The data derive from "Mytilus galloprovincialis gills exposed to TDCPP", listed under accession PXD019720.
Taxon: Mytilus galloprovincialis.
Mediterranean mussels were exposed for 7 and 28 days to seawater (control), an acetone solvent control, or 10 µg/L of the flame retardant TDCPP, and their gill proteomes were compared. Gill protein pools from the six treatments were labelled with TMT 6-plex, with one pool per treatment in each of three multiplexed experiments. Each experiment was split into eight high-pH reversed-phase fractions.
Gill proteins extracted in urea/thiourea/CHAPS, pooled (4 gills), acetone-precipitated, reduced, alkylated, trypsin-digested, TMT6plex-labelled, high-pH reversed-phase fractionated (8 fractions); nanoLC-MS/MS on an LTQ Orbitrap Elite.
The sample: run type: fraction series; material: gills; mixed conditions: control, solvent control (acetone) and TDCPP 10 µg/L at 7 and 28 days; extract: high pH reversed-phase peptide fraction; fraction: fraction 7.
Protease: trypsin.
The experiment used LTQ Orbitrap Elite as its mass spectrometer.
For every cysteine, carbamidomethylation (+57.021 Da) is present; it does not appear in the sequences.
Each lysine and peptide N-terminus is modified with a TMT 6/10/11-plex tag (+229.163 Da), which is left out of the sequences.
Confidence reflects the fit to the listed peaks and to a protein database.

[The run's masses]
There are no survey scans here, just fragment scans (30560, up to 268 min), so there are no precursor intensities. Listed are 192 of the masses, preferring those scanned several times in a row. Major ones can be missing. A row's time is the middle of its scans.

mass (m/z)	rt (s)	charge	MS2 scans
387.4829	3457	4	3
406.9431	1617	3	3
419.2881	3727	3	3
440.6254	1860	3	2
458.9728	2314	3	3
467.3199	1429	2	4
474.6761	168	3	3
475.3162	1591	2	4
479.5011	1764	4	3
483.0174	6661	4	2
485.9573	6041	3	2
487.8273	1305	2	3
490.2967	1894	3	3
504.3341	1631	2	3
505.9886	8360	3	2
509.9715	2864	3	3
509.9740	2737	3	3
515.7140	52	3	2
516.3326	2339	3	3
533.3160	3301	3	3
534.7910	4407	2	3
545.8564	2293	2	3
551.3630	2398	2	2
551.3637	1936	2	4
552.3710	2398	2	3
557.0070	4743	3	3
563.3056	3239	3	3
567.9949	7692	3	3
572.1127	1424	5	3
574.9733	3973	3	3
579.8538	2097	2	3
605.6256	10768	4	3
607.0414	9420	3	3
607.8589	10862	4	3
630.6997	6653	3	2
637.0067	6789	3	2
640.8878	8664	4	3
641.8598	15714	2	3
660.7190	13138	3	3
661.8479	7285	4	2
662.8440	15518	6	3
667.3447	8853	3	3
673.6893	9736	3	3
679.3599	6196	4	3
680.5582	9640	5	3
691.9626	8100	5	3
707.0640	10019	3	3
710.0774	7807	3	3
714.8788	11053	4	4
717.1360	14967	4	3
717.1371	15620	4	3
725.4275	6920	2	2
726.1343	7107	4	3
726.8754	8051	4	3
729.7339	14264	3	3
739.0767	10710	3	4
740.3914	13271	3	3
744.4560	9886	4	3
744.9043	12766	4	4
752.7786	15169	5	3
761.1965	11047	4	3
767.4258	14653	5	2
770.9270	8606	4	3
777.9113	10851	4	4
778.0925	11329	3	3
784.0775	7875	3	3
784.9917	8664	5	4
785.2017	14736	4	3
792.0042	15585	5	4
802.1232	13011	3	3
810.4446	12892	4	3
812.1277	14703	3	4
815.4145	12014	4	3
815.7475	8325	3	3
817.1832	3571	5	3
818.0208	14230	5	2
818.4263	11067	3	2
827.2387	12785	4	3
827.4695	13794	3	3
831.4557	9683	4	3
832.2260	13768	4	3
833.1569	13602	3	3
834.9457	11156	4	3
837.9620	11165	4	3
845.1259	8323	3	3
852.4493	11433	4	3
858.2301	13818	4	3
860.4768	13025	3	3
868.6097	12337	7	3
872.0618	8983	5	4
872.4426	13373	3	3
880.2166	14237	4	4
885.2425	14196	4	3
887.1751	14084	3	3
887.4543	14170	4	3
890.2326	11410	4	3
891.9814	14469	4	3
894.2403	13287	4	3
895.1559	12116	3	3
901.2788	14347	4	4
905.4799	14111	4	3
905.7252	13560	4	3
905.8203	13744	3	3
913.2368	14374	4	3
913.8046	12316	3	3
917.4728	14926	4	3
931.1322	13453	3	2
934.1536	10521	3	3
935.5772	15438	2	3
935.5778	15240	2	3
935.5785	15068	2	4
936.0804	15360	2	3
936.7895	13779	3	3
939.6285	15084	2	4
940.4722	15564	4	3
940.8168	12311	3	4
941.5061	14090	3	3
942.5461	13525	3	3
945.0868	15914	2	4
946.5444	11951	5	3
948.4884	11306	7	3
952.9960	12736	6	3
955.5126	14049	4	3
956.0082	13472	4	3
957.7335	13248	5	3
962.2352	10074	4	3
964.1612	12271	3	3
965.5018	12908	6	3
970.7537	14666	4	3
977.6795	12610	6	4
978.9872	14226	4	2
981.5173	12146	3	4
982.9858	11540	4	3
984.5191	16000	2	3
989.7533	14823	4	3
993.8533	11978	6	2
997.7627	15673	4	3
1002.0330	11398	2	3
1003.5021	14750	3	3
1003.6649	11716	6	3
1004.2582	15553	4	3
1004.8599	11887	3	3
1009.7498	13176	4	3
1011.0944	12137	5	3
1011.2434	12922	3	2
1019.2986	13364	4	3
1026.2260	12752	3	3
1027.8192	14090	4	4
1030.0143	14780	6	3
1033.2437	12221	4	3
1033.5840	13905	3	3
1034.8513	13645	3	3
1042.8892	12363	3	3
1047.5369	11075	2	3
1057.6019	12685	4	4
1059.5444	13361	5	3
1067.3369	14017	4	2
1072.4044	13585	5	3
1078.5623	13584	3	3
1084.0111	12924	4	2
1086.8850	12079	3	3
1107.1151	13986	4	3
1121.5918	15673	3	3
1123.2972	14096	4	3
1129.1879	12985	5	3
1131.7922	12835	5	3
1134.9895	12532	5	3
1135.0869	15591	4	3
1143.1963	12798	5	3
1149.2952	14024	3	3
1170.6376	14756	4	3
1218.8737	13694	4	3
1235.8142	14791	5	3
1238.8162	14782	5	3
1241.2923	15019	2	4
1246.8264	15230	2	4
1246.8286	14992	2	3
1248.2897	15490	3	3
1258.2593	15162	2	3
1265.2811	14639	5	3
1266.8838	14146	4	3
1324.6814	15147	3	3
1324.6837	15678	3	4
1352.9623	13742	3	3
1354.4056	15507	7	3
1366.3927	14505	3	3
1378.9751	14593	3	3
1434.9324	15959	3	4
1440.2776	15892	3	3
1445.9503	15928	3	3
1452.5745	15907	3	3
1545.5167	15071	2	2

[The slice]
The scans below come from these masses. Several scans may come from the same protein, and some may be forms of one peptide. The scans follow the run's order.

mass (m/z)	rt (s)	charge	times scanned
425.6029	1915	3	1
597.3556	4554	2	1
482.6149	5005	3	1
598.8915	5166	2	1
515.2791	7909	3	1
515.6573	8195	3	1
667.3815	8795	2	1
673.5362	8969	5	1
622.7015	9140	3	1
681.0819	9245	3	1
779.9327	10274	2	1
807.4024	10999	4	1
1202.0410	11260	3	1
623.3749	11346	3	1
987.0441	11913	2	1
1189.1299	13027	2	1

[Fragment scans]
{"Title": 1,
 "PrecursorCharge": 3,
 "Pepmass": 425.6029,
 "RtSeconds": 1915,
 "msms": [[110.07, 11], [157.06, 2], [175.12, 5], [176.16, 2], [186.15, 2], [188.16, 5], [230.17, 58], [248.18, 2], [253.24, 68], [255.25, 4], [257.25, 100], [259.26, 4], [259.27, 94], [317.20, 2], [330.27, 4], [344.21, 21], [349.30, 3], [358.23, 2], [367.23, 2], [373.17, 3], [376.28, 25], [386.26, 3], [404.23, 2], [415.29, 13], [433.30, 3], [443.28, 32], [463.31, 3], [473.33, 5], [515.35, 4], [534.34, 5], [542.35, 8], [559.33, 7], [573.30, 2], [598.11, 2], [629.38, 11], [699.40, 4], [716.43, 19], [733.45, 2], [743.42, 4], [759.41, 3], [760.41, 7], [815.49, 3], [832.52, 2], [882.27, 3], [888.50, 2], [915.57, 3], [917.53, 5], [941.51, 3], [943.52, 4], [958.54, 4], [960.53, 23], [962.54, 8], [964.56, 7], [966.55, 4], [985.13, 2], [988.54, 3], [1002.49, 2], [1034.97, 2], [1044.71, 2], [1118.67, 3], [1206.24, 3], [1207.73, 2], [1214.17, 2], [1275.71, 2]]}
Rank 1: NVVSNRK [high]
What each peak is: 230.17 is whole tag, 443.28 is b2, 376.28 is y1, 344.21 is b1, 716.43 is y4-NH3, 415.29 is a2, 629.38 is b4, 542.35 is b3, 515.35 is y2-NH3, 743.42 is b5, 815.49 is y5-NH3, 367.23 is y4++, 358.23 is y4-H2O++, 733.45 is y4, 832.52 is y5

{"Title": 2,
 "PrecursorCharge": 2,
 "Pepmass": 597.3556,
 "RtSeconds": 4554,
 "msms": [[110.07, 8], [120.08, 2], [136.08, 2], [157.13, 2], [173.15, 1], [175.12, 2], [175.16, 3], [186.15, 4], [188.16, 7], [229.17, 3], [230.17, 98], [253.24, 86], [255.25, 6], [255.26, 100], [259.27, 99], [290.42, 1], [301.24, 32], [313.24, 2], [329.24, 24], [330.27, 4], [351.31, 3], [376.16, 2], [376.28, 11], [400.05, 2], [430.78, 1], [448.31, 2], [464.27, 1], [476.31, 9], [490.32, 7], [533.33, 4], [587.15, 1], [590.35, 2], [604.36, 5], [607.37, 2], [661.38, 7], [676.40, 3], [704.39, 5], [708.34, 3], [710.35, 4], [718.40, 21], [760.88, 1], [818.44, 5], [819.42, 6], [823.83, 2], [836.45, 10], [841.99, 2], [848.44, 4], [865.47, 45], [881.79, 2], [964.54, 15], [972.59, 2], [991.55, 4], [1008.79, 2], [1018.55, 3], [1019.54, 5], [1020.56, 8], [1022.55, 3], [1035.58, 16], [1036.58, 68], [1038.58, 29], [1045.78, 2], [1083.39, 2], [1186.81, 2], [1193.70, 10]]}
Rank 1: VFGGNNK [high]
What each peak is: 230.17 is whole tag, 865.47 is y6, 301.24 is a1, 329.24 is b1, 718.40 is y5, 376.28 is y1, 1193.70 is p, 476.31 is b2, 661.38 is y4, 490.32 is y2, 704.39 is b5, 818.44 is b6, 604.36 is y3, 533.33 is b3, 848.44 is y6-NH3, 676.40 is a5, 120.08 is imm. F, 448.31 is a2, 590.35 is b4, 376.16 is internal FGGN

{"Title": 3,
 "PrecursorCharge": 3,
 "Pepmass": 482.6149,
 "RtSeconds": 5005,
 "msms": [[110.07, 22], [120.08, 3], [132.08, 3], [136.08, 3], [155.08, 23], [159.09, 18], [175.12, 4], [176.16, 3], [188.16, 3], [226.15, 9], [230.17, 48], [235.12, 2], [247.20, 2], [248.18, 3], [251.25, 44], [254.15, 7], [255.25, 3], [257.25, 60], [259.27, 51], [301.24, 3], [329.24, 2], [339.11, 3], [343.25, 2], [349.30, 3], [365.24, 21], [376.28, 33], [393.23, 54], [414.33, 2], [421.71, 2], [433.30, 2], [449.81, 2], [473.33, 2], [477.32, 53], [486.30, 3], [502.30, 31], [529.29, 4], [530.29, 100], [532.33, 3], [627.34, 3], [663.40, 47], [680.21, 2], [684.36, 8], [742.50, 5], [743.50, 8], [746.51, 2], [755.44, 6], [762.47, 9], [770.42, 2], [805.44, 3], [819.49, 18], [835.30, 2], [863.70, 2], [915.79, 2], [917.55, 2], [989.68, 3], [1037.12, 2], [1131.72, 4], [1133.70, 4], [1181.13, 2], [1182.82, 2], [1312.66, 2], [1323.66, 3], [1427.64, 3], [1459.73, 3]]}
Rank 1: YHPGVWTK [high]
What each peak is: 530.29 is b2, 393.23 is b1, 477.32 is y2, 230.17 is whole tag, 663.40 is y3, 376.28 is y1, 502.30 is a2, 155.08 is internal PG, 110.07 is imm. H, 365.24 is a1, 159.09 is imm. W, 819.49 is y5, 762.47 is y4, 684.36 is b4, 254.15 is internal PGV, 136.08 is imm. Y, 627.34 is b3, 235.12 is internal HP

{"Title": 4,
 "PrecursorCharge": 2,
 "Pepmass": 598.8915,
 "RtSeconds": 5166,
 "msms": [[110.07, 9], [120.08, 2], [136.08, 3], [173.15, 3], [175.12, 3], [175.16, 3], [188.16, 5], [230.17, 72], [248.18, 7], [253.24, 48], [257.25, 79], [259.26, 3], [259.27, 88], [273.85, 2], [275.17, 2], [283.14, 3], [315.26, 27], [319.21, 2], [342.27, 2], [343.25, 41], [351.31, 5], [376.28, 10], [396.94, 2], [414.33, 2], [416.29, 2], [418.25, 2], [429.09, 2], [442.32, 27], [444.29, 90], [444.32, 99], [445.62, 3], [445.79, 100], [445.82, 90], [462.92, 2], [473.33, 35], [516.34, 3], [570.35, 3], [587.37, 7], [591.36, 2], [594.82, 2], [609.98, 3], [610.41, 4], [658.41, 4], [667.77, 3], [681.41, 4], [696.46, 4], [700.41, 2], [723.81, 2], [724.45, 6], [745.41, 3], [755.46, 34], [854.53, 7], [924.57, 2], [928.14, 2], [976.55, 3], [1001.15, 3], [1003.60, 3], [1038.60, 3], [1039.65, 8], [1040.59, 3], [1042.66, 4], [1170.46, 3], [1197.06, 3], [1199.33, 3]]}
Rank 1: IVPANPK [high]
What each peak is: 230.17 is whole tag, 343.25 is b1, 473.33 is y2, 755.46 is y5, 315.26 is a1, 442.32 is b2, 376.28 is y1, 587.37 is y3, 854.53 is y6, 724.45 is b5, 610.41 is b4, 658.41 is y4, 696.46 is a5, 570.35 is y3-NH3, 283.14 is internal PAN, 414.33 is a2

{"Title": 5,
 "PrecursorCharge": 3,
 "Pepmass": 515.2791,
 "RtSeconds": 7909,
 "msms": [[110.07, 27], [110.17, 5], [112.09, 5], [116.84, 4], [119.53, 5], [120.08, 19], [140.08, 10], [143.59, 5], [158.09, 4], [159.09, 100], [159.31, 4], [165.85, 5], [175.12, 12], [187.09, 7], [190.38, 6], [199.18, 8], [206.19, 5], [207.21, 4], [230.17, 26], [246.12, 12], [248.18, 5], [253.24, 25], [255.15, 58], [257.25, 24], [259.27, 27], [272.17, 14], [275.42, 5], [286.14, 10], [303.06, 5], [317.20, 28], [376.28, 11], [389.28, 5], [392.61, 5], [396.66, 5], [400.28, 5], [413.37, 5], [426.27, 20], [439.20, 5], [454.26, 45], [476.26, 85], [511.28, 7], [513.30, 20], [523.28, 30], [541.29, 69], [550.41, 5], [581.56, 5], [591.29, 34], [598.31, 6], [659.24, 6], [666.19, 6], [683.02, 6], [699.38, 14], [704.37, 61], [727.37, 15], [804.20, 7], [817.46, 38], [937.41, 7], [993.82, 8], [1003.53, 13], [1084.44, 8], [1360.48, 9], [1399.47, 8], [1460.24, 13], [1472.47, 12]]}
Rank 1: SHSWLLDGFPR [high]
What each peak is: 159.09 is imm. W, 476.26 is y4, 541.29 is b3, 704.37 is y6, 255.15 is y2-NH3, 454.26 is b2, 817.46 is y7, 591.29 is y5, 523.28 is b3-H2O, 317.20 is b1, 110.07 is imm. H, 230.17 is whole tag, 426.27 is a2, 513.30 is a3, 120.08 is imm. F, 727.37 is b4, 272.17 is y2, 699.38 is a4, 1003.53 is y8, 175.12 is y1, 286.14 is internal LDG, 112.09 is imm. R-NH3, 158.09 is y1-NH3

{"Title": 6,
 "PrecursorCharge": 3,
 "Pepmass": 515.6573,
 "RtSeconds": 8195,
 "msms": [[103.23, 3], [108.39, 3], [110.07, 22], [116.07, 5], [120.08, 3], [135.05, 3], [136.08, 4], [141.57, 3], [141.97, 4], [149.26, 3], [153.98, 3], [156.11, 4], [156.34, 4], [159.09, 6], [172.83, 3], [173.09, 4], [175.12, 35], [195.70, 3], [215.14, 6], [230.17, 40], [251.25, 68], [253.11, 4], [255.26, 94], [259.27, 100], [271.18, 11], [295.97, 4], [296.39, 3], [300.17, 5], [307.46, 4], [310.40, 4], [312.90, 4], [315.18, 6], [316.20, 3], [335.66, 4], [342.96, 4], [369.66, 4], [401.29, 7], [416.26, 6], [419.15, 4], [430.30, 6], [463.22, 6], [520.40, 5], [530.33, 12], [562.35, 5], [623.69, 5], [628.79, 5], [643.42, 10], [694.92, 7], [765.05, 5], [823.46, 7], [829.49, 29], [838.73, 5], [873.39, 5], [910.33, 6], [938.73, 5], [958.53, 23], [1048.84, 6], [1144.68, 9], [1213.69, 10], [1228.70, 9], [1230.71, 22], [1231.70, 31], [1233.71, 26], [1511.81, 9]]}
Rank 1: KEWIEILR [high]
What each peak is: 230.17 is whole tag, 175.12 is y1, 829.49 is y6, 958.53 is y7, 530.33 is y4, 271.18 is y2-NH3, 643.42 is y5, 1144.68 is b5, 401.29 is y3, 159.09 is imm. W

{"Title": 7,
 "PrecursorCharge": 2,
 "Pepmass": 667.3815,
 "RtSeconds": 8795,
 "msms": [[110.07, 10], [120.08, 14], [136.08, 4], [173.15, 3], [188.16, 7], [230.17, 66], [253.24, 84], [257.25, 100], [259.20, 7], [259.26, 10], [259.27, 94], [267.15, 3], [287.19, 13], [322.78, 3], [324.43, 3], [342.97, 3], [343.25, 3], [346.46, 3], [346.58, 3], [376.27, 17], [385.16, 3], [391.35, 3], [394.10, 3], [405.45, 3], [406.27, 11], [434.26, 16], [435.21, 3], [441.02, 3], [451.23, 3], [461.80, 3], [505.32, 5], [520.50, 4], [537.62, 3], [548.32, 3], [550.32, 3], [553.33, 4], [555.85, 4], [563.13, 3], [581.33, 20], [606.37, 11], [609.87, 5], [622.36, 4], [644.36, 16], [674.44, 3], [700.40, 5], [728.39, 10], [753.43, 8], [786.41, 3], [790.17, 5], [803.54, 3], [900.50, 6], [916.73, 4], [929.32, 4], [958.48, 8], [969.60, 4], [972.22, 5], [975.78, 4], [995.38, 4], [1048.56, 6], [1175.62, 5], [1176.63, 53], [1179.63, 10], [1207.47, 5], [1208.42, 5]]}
Rank 1: GFFFTEK [high]
What each peak is: 230.17 is whole tag, 581.33 is b3, 376.27 is y1, 434.26 is b2, 120.08 is imm. F, 287.19 is b1, 606.37 is y3, 406.27 is a2, 728.39 is b4, 753.43 is y4, 958.48 is b6, 259.20 is a1, 900.50 is y5, 700.40 is a4, 505.32 is y2, 553.33 is a3

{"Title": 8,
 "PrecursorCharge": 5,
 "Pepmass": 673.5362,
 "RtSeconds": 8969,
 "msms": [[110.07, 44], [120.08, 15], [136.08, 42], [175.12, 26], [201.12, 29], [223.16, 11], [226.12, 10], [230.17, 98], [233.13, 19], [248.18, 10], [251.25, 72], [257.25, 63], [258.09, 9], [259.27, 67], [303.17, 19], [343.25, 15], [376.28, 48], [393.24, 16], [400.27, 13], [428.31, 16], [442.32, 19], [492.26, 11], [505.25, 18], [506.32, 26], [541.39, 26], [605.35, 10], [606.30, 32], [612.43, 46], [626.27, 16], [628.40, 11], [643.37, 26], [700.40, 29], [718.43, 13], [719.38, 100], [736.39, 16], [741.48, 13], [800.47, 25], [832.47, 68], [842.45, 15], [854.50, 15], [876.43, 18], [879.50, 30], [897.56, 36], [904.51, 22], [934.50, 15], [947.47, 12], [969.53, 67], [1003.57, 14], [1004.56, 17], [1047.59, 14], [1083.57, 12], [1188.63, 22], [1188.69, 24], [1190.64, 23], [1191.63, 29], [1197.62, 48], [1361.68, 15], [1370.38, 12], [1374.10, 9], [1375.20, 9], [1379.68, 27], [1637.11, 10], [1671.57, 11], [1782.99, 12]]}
Rank 1: YLHGPHICGDALDIDPYNNHILTGSWR [high]
What each peak is: 719.38 is y6, 230.17 is whole tag, 832.47 is y7, 969.53 is y8, 1197.62 is y10, 110.07 is imm. H, 136.08 is imm. Y, 606.30 is y5, 700.40 is b4, 1379.68 is b10, 506.32 is b2, 643.37 is b3, 175.12 is y1, 505.25 is y4, 626.27 is internal PYNNH, 393.24 is b1, 934.50 is b6, 1361.68 is b10-H2O, 1047.59 is b7, 1083.57 is y9
Further peaks fit a co-eluting peptide: LVWLNDK (2+), giving 376.28 is y1, 442.32 is b2, 605.35 is y3, 628.40 is b3, 718.43 is y4, 741.48 is b4, 904.51 is y5, 1003.57 is y6

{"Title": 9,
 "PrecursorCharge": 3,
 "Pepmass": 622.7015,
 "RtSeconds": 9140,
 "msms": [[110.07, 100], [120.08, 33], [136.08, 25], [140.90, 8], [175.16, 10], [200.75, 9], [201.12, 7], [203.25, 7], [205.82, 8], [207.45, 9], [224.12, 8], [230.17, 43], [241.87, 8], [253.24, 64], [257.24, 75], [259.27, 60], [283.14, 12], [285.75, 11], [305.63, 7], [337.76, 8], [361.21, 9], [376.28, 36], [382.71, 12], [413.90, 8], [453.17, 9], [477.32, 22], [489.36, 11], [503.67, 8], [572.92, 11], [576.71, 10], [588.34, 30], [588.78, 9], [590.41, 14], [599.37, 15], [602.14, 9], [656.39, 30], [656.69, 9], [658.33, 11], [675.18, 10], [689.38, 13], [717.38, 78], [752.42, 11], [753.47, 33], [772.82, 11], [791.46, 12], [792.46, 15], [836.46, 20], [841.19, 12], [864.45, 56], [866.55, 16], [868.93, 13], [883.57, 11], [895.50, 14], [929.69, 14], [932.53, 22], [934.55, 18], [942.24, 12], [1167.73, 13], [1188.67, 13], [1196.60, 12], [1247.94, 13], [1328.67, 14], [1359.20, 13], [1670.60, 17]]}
Rank 1: AGLQGYIPANYIK [medium]
What each peak is: 230.17 is whole tag, 376.28 is y1, 656.39 is b5, 136.08 is imm. Y, 932.53 is b7, 934.55 is y6, 599.37 is b4, 489.36 is y2
Further peaks fit a co-eluting peptide: MINEFHIYLTK (3+), giving 477.32 is y2, 588.34 is b3, 590.41 is y3, 717.38 is b4, 753.47 is y4, 864.45 is b5, 866.55 is y5

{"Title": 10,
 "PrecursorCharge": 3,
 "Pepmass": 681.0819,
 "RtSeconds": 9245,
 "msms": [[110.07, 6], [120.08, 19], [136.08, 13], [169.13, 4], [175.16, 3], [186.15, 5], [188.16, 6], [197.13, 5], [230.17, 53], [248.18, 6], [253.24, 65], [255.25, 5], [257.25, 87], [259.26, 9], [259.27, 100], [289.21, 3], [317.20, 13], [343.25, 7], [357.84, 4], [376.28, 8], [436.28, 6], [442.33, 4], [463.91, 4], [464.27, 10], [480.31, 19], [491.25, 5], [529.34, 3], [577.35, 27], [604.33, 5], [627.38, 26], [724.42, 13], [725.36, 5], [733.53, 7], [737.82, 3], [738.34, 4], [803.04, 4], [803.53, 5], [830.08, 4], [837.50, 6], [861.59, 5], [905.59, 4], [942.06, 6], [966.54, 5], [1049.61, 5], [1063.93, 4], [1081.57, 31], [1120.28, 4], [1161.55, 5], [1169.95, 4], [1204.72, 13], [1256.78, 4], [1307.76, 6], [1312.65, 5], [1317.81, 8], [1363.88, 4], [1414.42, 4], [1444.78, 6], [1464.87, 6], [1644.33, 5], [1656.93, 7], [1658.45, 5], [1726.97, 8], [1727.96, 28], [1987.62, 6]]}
Rank 1: SFLFLEDVQKK [high]
What each peak is: 230.17 is whole tag, 1081.57 is b7, 577.35 is b3, 120.08 is imm. F, 1204.72 is y6, 317.20 is b1, 724.42 is b4, 464.27 is b2, 376.28 is y1, 1317.81 is y7, 733.53 is y2, 837.50 is b5, 1464.87 is y8, 436.28 is a2, 966.54 is b6, 861.59 is y3, 529.34 is y5-H2O++, 289.21 is a1

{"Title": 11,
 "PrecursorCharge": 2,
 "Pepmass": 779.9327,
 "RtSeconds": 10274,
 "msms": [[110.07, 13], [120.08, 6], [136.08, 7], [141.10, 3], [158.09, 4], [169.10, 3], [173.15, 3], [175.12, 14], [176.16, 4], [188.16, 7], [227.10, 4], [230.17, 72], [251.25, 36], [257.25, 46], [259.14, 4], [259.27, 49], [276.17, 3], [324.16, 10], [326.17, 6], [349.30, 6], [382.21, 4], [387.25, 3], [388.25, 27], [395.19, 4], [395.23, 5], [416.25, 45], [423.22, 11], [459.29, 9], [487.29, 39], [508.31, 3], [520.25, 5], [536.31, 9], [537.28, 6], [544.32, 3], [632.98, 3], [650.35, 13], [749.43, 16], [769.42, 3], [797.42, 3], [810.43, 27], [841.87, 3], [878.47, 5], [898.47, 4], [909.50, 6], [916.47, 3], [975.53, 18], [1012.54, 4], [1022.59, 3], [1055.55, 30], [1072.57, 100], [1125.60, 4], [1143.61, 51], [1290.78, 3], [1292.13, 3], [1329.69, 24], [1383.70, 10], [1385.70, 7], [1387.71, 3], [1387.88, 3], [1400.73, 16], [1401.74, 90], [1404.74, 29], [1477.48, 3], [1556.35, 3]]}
Rank 1: WAPPEVLNFTR [high]
What each peak is: 1072.57 is y9, 230.17 is whole tag, 1143.61 is y10, 416.25 is b1, 487.29 is b2, 1055.55 is y9-NH3, 388.25 is a1, 810.43 is b5, 975.53 is y8, 749.43 is y6, 175.12 is y1, 650.35 is internal PPEVLN, 423.22 is internal PPEV, 324.16 is internal PPE, 459.29 is a2, 536.31 is internal PPEVL, 120.08 is imm. F, 909.50 is b6, 537.28 is y4, 326.17 is internal PEV, 520.25 is y4-NH3, 878.47 is y7, 227.10 is internal PE, 259.14 is y2-NH3, 1125.60 is y10-H2O, 395.19 is internal APPE, 158.09 is y1-NH3, 141.10 is internal AP-CO, 169.10 is internal AP, 1022.59 is b7, 276.17 is y2

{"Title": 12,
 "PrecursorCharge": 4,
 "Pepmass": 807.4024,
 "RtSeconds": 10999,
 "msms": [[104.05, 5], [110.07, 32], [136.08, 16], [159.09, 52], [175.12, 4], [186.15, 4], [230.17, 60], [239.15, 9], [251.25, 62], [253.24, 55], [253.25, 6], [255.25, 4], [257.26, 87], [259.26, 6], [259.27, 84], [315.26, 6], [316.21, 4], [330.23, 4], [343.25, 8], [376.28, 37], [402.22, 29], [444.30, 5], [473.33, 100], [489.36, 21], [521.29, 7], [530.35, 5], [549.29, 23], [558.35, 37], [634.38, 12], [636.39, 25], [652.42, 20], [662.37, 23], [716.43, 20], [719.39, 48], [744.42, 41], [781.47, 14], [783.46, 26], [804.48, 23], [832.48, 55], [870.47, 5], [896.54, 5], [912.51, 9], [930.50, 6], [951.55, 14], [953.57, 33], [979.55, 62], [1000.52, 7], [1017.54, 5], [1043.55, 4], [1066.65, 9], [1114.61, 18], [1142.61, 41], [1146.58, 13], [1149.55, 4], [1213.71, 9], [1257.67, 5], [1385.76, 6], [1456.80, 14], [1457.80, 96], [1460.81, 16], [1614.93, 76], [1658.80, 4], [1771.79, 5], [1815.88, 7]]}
Rank 1: ITNWWSEHQGMLREDAMMEYLK [high]
What each peak is: 230.17 is whole tag, 159.09 is imm. W, 744.42 is b4, 376.28 is y1, 558.35 is b3, 110.07 is imm. H, 549.29 is y7-NH3++, 489.36 is y2, 652.42 is y3, 716.43 is a4, 136.08 is imm. Y, 781.47 is y4, 1146.58 is b7, 912.51 is y5, 343.25 is b1, 1000.52 is b6-NH3, 930.50 is b5, 315.26 is a1, 444.30 is b2, 530.35 is a3, 1017.54 is b6, 104.05 is imm. M, 1149.55 is b17-NH3++, 1043.55 is y6
Further peaks fit a co-eluting peptide: GDFIGIFYPK (2+), giving 402.22 is b2, 473.33 is y2, 636.39 is y3, 662.37 is b4, 719.39 is b5, 783.46 is y4, 832.48 is b6, 896.54 is y5, 953.57 is y6, 979.55 is b7, 1066.65 is y7, 1142.61 is b8, 1213.71 is y8

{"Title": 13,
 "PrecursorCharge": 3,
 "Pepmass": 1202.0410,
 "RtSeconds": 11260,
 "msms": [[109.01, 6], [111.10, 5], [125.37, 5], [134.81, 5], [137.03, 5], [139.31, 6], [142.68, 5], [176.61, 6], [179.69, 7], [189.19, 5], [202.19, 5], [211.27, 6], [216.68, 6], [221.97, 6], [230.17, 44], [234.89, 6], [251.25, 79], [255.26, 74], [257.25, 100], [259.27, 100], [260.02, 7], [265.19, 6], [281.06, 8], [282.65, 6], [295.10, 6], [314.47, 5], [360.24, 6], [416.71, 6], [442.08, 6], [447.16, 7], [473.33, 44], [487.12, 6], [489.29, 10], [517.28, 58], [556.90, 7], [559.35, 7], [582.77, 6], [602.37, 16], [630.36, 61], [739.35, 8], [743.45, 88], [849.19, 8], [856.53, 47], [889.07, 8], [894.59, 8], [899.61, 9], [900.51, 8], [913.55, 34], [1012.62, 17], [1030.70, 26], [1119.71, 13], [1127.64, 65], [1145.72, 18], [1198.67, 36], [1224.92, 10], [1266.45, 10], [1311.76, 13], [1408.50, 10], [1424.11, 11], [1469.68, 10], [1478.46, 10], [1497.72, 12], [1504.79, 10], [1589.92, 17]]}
Rank 1: GTELLLGVDALGLNVYEKDDKLSPK [high]
What each peak is: 743.45 is b5, 1127.64 is b9, 630.36 is b4, 517.28 is b3, 856.53 is b6, 473.33 is y2, 230.17 is whole tag, 1198.67 is b10, 913.55 is b7, 1030.70 is y5, 1145.72 is y6, 1012.62 is b8, 602.37 is a4, 1311.76 is b11, 489.29 is a3, 360.24 is a2

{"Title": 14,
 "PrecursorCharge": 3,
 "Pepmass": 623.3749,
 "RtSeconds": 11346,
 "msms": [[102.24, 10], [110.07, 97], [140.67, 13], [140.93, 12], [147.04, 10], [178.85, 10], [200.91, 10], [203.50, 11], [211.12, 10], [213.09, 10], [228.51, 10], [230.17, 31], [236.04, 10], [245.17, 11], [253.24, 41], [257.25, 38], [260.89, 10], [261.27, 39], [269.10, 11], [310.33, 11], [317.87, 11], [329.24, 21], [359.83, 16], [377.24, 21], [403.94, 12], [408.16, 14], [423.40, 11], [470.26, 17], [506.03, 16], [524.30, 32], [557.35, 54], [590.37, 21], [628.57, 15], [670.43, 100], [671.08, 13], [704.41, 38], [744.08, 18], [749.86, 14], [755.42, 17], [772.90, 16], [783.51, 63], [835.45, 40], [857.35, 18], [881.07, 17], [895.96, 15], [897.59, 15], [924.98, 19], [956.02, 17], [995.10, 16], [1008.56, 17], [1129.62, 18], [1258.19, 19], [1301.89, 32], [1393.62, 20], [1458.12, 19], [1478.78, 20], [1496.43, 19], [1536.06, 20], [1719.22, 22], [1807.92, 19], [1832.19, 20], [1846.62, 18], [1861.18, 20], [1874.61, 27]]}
Rank 1: VVELLHLAEQMK [very low]
What each peak is: 670.43 is b4, 110.07 is imm. H, 783.51 is b5, 557.35 is b3, 835.45 is y5, 230.17 is whole tag, 329.24 is b1

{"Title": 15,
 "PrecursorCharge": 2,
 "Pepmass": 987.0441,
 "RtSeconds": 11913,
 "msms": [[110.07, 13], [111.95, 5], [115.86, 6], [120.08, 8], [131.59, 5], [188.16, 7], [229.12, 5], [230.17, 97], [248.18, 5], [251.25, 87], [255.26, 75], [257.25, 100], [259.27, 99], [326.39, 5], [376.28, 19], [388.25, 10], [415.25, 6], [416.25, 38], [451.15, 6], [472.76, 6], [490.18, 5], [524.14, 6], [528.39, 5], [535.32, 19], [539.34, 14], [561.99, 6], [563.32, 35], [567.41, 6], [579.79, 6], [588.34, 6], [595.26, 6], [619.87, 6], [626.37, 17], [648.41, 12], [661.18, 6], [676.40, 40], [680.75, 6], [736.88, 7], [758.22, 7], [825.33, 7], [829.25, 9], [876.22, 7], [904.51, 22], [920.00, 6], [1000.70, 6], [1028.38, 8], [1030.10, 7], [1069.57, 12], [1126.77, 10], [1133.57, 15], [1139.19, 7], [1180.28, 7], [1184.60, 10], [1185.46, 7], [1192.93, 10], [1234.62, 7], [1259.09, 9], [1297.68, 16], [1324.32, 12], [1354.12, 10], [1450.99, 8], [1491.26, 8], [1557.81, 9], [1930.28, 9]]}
Rank 1: WFILDNDTLSYK [high]
What each peak is: 230.17 is whole tag, 676.40 is b3, 416.25 is b1, 563.32 is b2, 904.51 is b5, 535.32 is a2, 376.28 is y1, 626.37 is y3, 1297.68 is y9, 1133.57 is b7, 539.34 is y2, 1069.57 is y7, 648.41 is a3, 388.25 is a1, 1184.60 is y8, 1557.81 is y11, 120.08 is imm. F, 1234.62 is b8

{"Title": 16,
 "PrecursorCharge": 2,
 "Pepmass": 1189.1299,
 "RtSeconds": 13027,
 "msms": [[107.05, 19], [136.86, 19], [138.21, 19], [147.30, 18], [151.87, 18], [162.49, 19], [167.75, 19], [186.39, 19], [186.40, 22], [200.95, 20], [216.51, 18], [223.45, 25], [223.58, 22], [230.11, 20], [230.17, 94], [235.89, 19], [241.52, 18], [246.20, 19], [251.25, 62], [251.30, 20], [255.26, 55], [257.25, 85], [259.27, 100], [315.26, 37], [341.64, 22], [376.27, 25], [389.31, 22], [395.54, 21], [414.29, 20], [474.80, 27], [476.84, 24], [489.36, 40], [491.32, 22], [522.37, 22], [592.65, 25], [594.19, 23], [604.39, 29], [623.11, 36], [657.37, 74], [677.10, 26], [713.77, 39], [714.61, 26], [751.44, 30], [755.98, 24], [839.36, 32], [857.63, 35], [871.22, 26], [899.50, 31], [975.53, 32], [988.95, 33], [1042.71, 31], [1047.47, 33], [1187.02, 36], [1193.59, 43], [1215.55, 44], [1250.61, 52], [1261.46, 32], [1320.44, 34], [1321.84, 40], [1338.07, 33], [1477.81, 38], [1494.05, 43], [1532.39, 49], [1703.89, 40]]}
Rank 1: IAQDLEMYGVNYFDIK [high]
What each peak is: 230.17 is whole tag, 657.37 is b4, 1250.61 is b9, 1193.59 is b8, 489.36 is y2, 315.26 is a1, 899.50 is b6, 751.44 is y4, 604.39 is y3, 376.27 is y1, 414.29 is b2

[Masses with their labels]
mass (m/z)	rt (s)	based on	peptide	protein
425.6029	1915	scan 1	NVVSNRK	Phosphoribosylaminoimidazolecarboxamide formyltransferase / IMP cyclohydrolase (A0A8B6E7X0)
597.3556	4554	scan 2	VFGGNNK	Signal transducer and activator of transcription 5B (A0A8B6EWX1)
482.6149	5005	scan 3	YHPGVWTK	Tyrosine-protein kinase (A0A8B6GTZ4)
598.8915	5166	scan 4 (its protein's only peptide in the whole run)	IVPANPK	B box-type domain-containing protein (A0A8B6E6Y8) (rests on one peptide)
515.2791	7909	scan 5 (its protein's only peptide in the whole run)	SHSWLLDGFPR	GTP:AMP phosphotransferase, mitochondrial (A0A8B6EUN2) (rests on one peptide)
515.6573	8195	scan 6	KEWIEILR	Tyrosine-protein kinase (A0A8B6GTZ4)
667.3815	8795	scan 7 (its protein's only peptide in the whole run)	GFFFTEK	Serine/threonine-protein phosphatase 4 regulatory subunit 1 (A0A8B6DQK7) (rests on one peptide)
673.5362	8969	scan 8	YLHGPHICGDALDIDPYNNHILTGSWR	Phosphoribosylaminoimidazolecarboxamide formyltransferase / IMP cyclohydrolase (A0A8B6E7X0)
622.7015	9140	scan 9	AGLQGYIPANYIK (uncertain)	Tyrosine-protein kinase (A0A8B6GTZ4), if the peptide is right
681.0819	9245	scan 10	SFLFLEDVQKK	Signal transducer and activator of transcription 5B (A0A8B6EWX1)
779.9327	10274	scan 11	WAPPEVLNFTR	Tyrosine-protein kinase (A0A8B6GTZ4)
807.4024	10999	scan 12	ITNWWSEHQGMLREDAMMEYLK	Radixin (A0A8B6D4L6)
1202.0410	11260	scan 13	GTELLLGVDALGLNVYEKDDKLSPK	Radixin (A0A8B6D4L6)
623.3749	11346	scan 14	VVELLHLAEQMK (only a guess)	Signal transducer and activator of transcription 5B (A0A8B6EWX1), if the peptide is right
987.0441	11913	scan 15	WFILDNDTLSYK	Tyrosine-protein kinase (A0A8B6GTZ4)
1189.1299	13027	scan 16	IAQDLEMYGVNYFDIK	Radixin (A0A8B6D4L6)

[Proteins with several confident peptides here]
- Scans 1 and 8: 2 peptides of Phosphoribosylaminoimidazolecarboxamide formyltransferase / IMP cyclohydrolase (MGAL_10B016026, A0A8B6E7X0). These scans cover residues 249-255 and 446-472 of its 574 residues.
- Scans 2 and 10: 2 peptides of Signal transducer and activator of transcription 5B (MGAL_10B092482, A0A8B6EWX1). These scans cover residues 341-351 and 646-652 of its 1598 residues. Scan 14 may belong here too.
- Scans 3, 6, 11 and 15: 4 peptides of Tyrosine-protein kinase (MGAL_10B061518, A0A8B6GTZ4). These scans cover residues 29-40, 101-108, 122-129 and 541-551 of its 645 residues. Scan 9 may belong here too.
- Scans 12, 13 and 16: 3 peptides of Radixin (MGAL_10B004859, A0A8B6D4L6). These scans cover residues 161-198 and 202-226 of its 560 residues.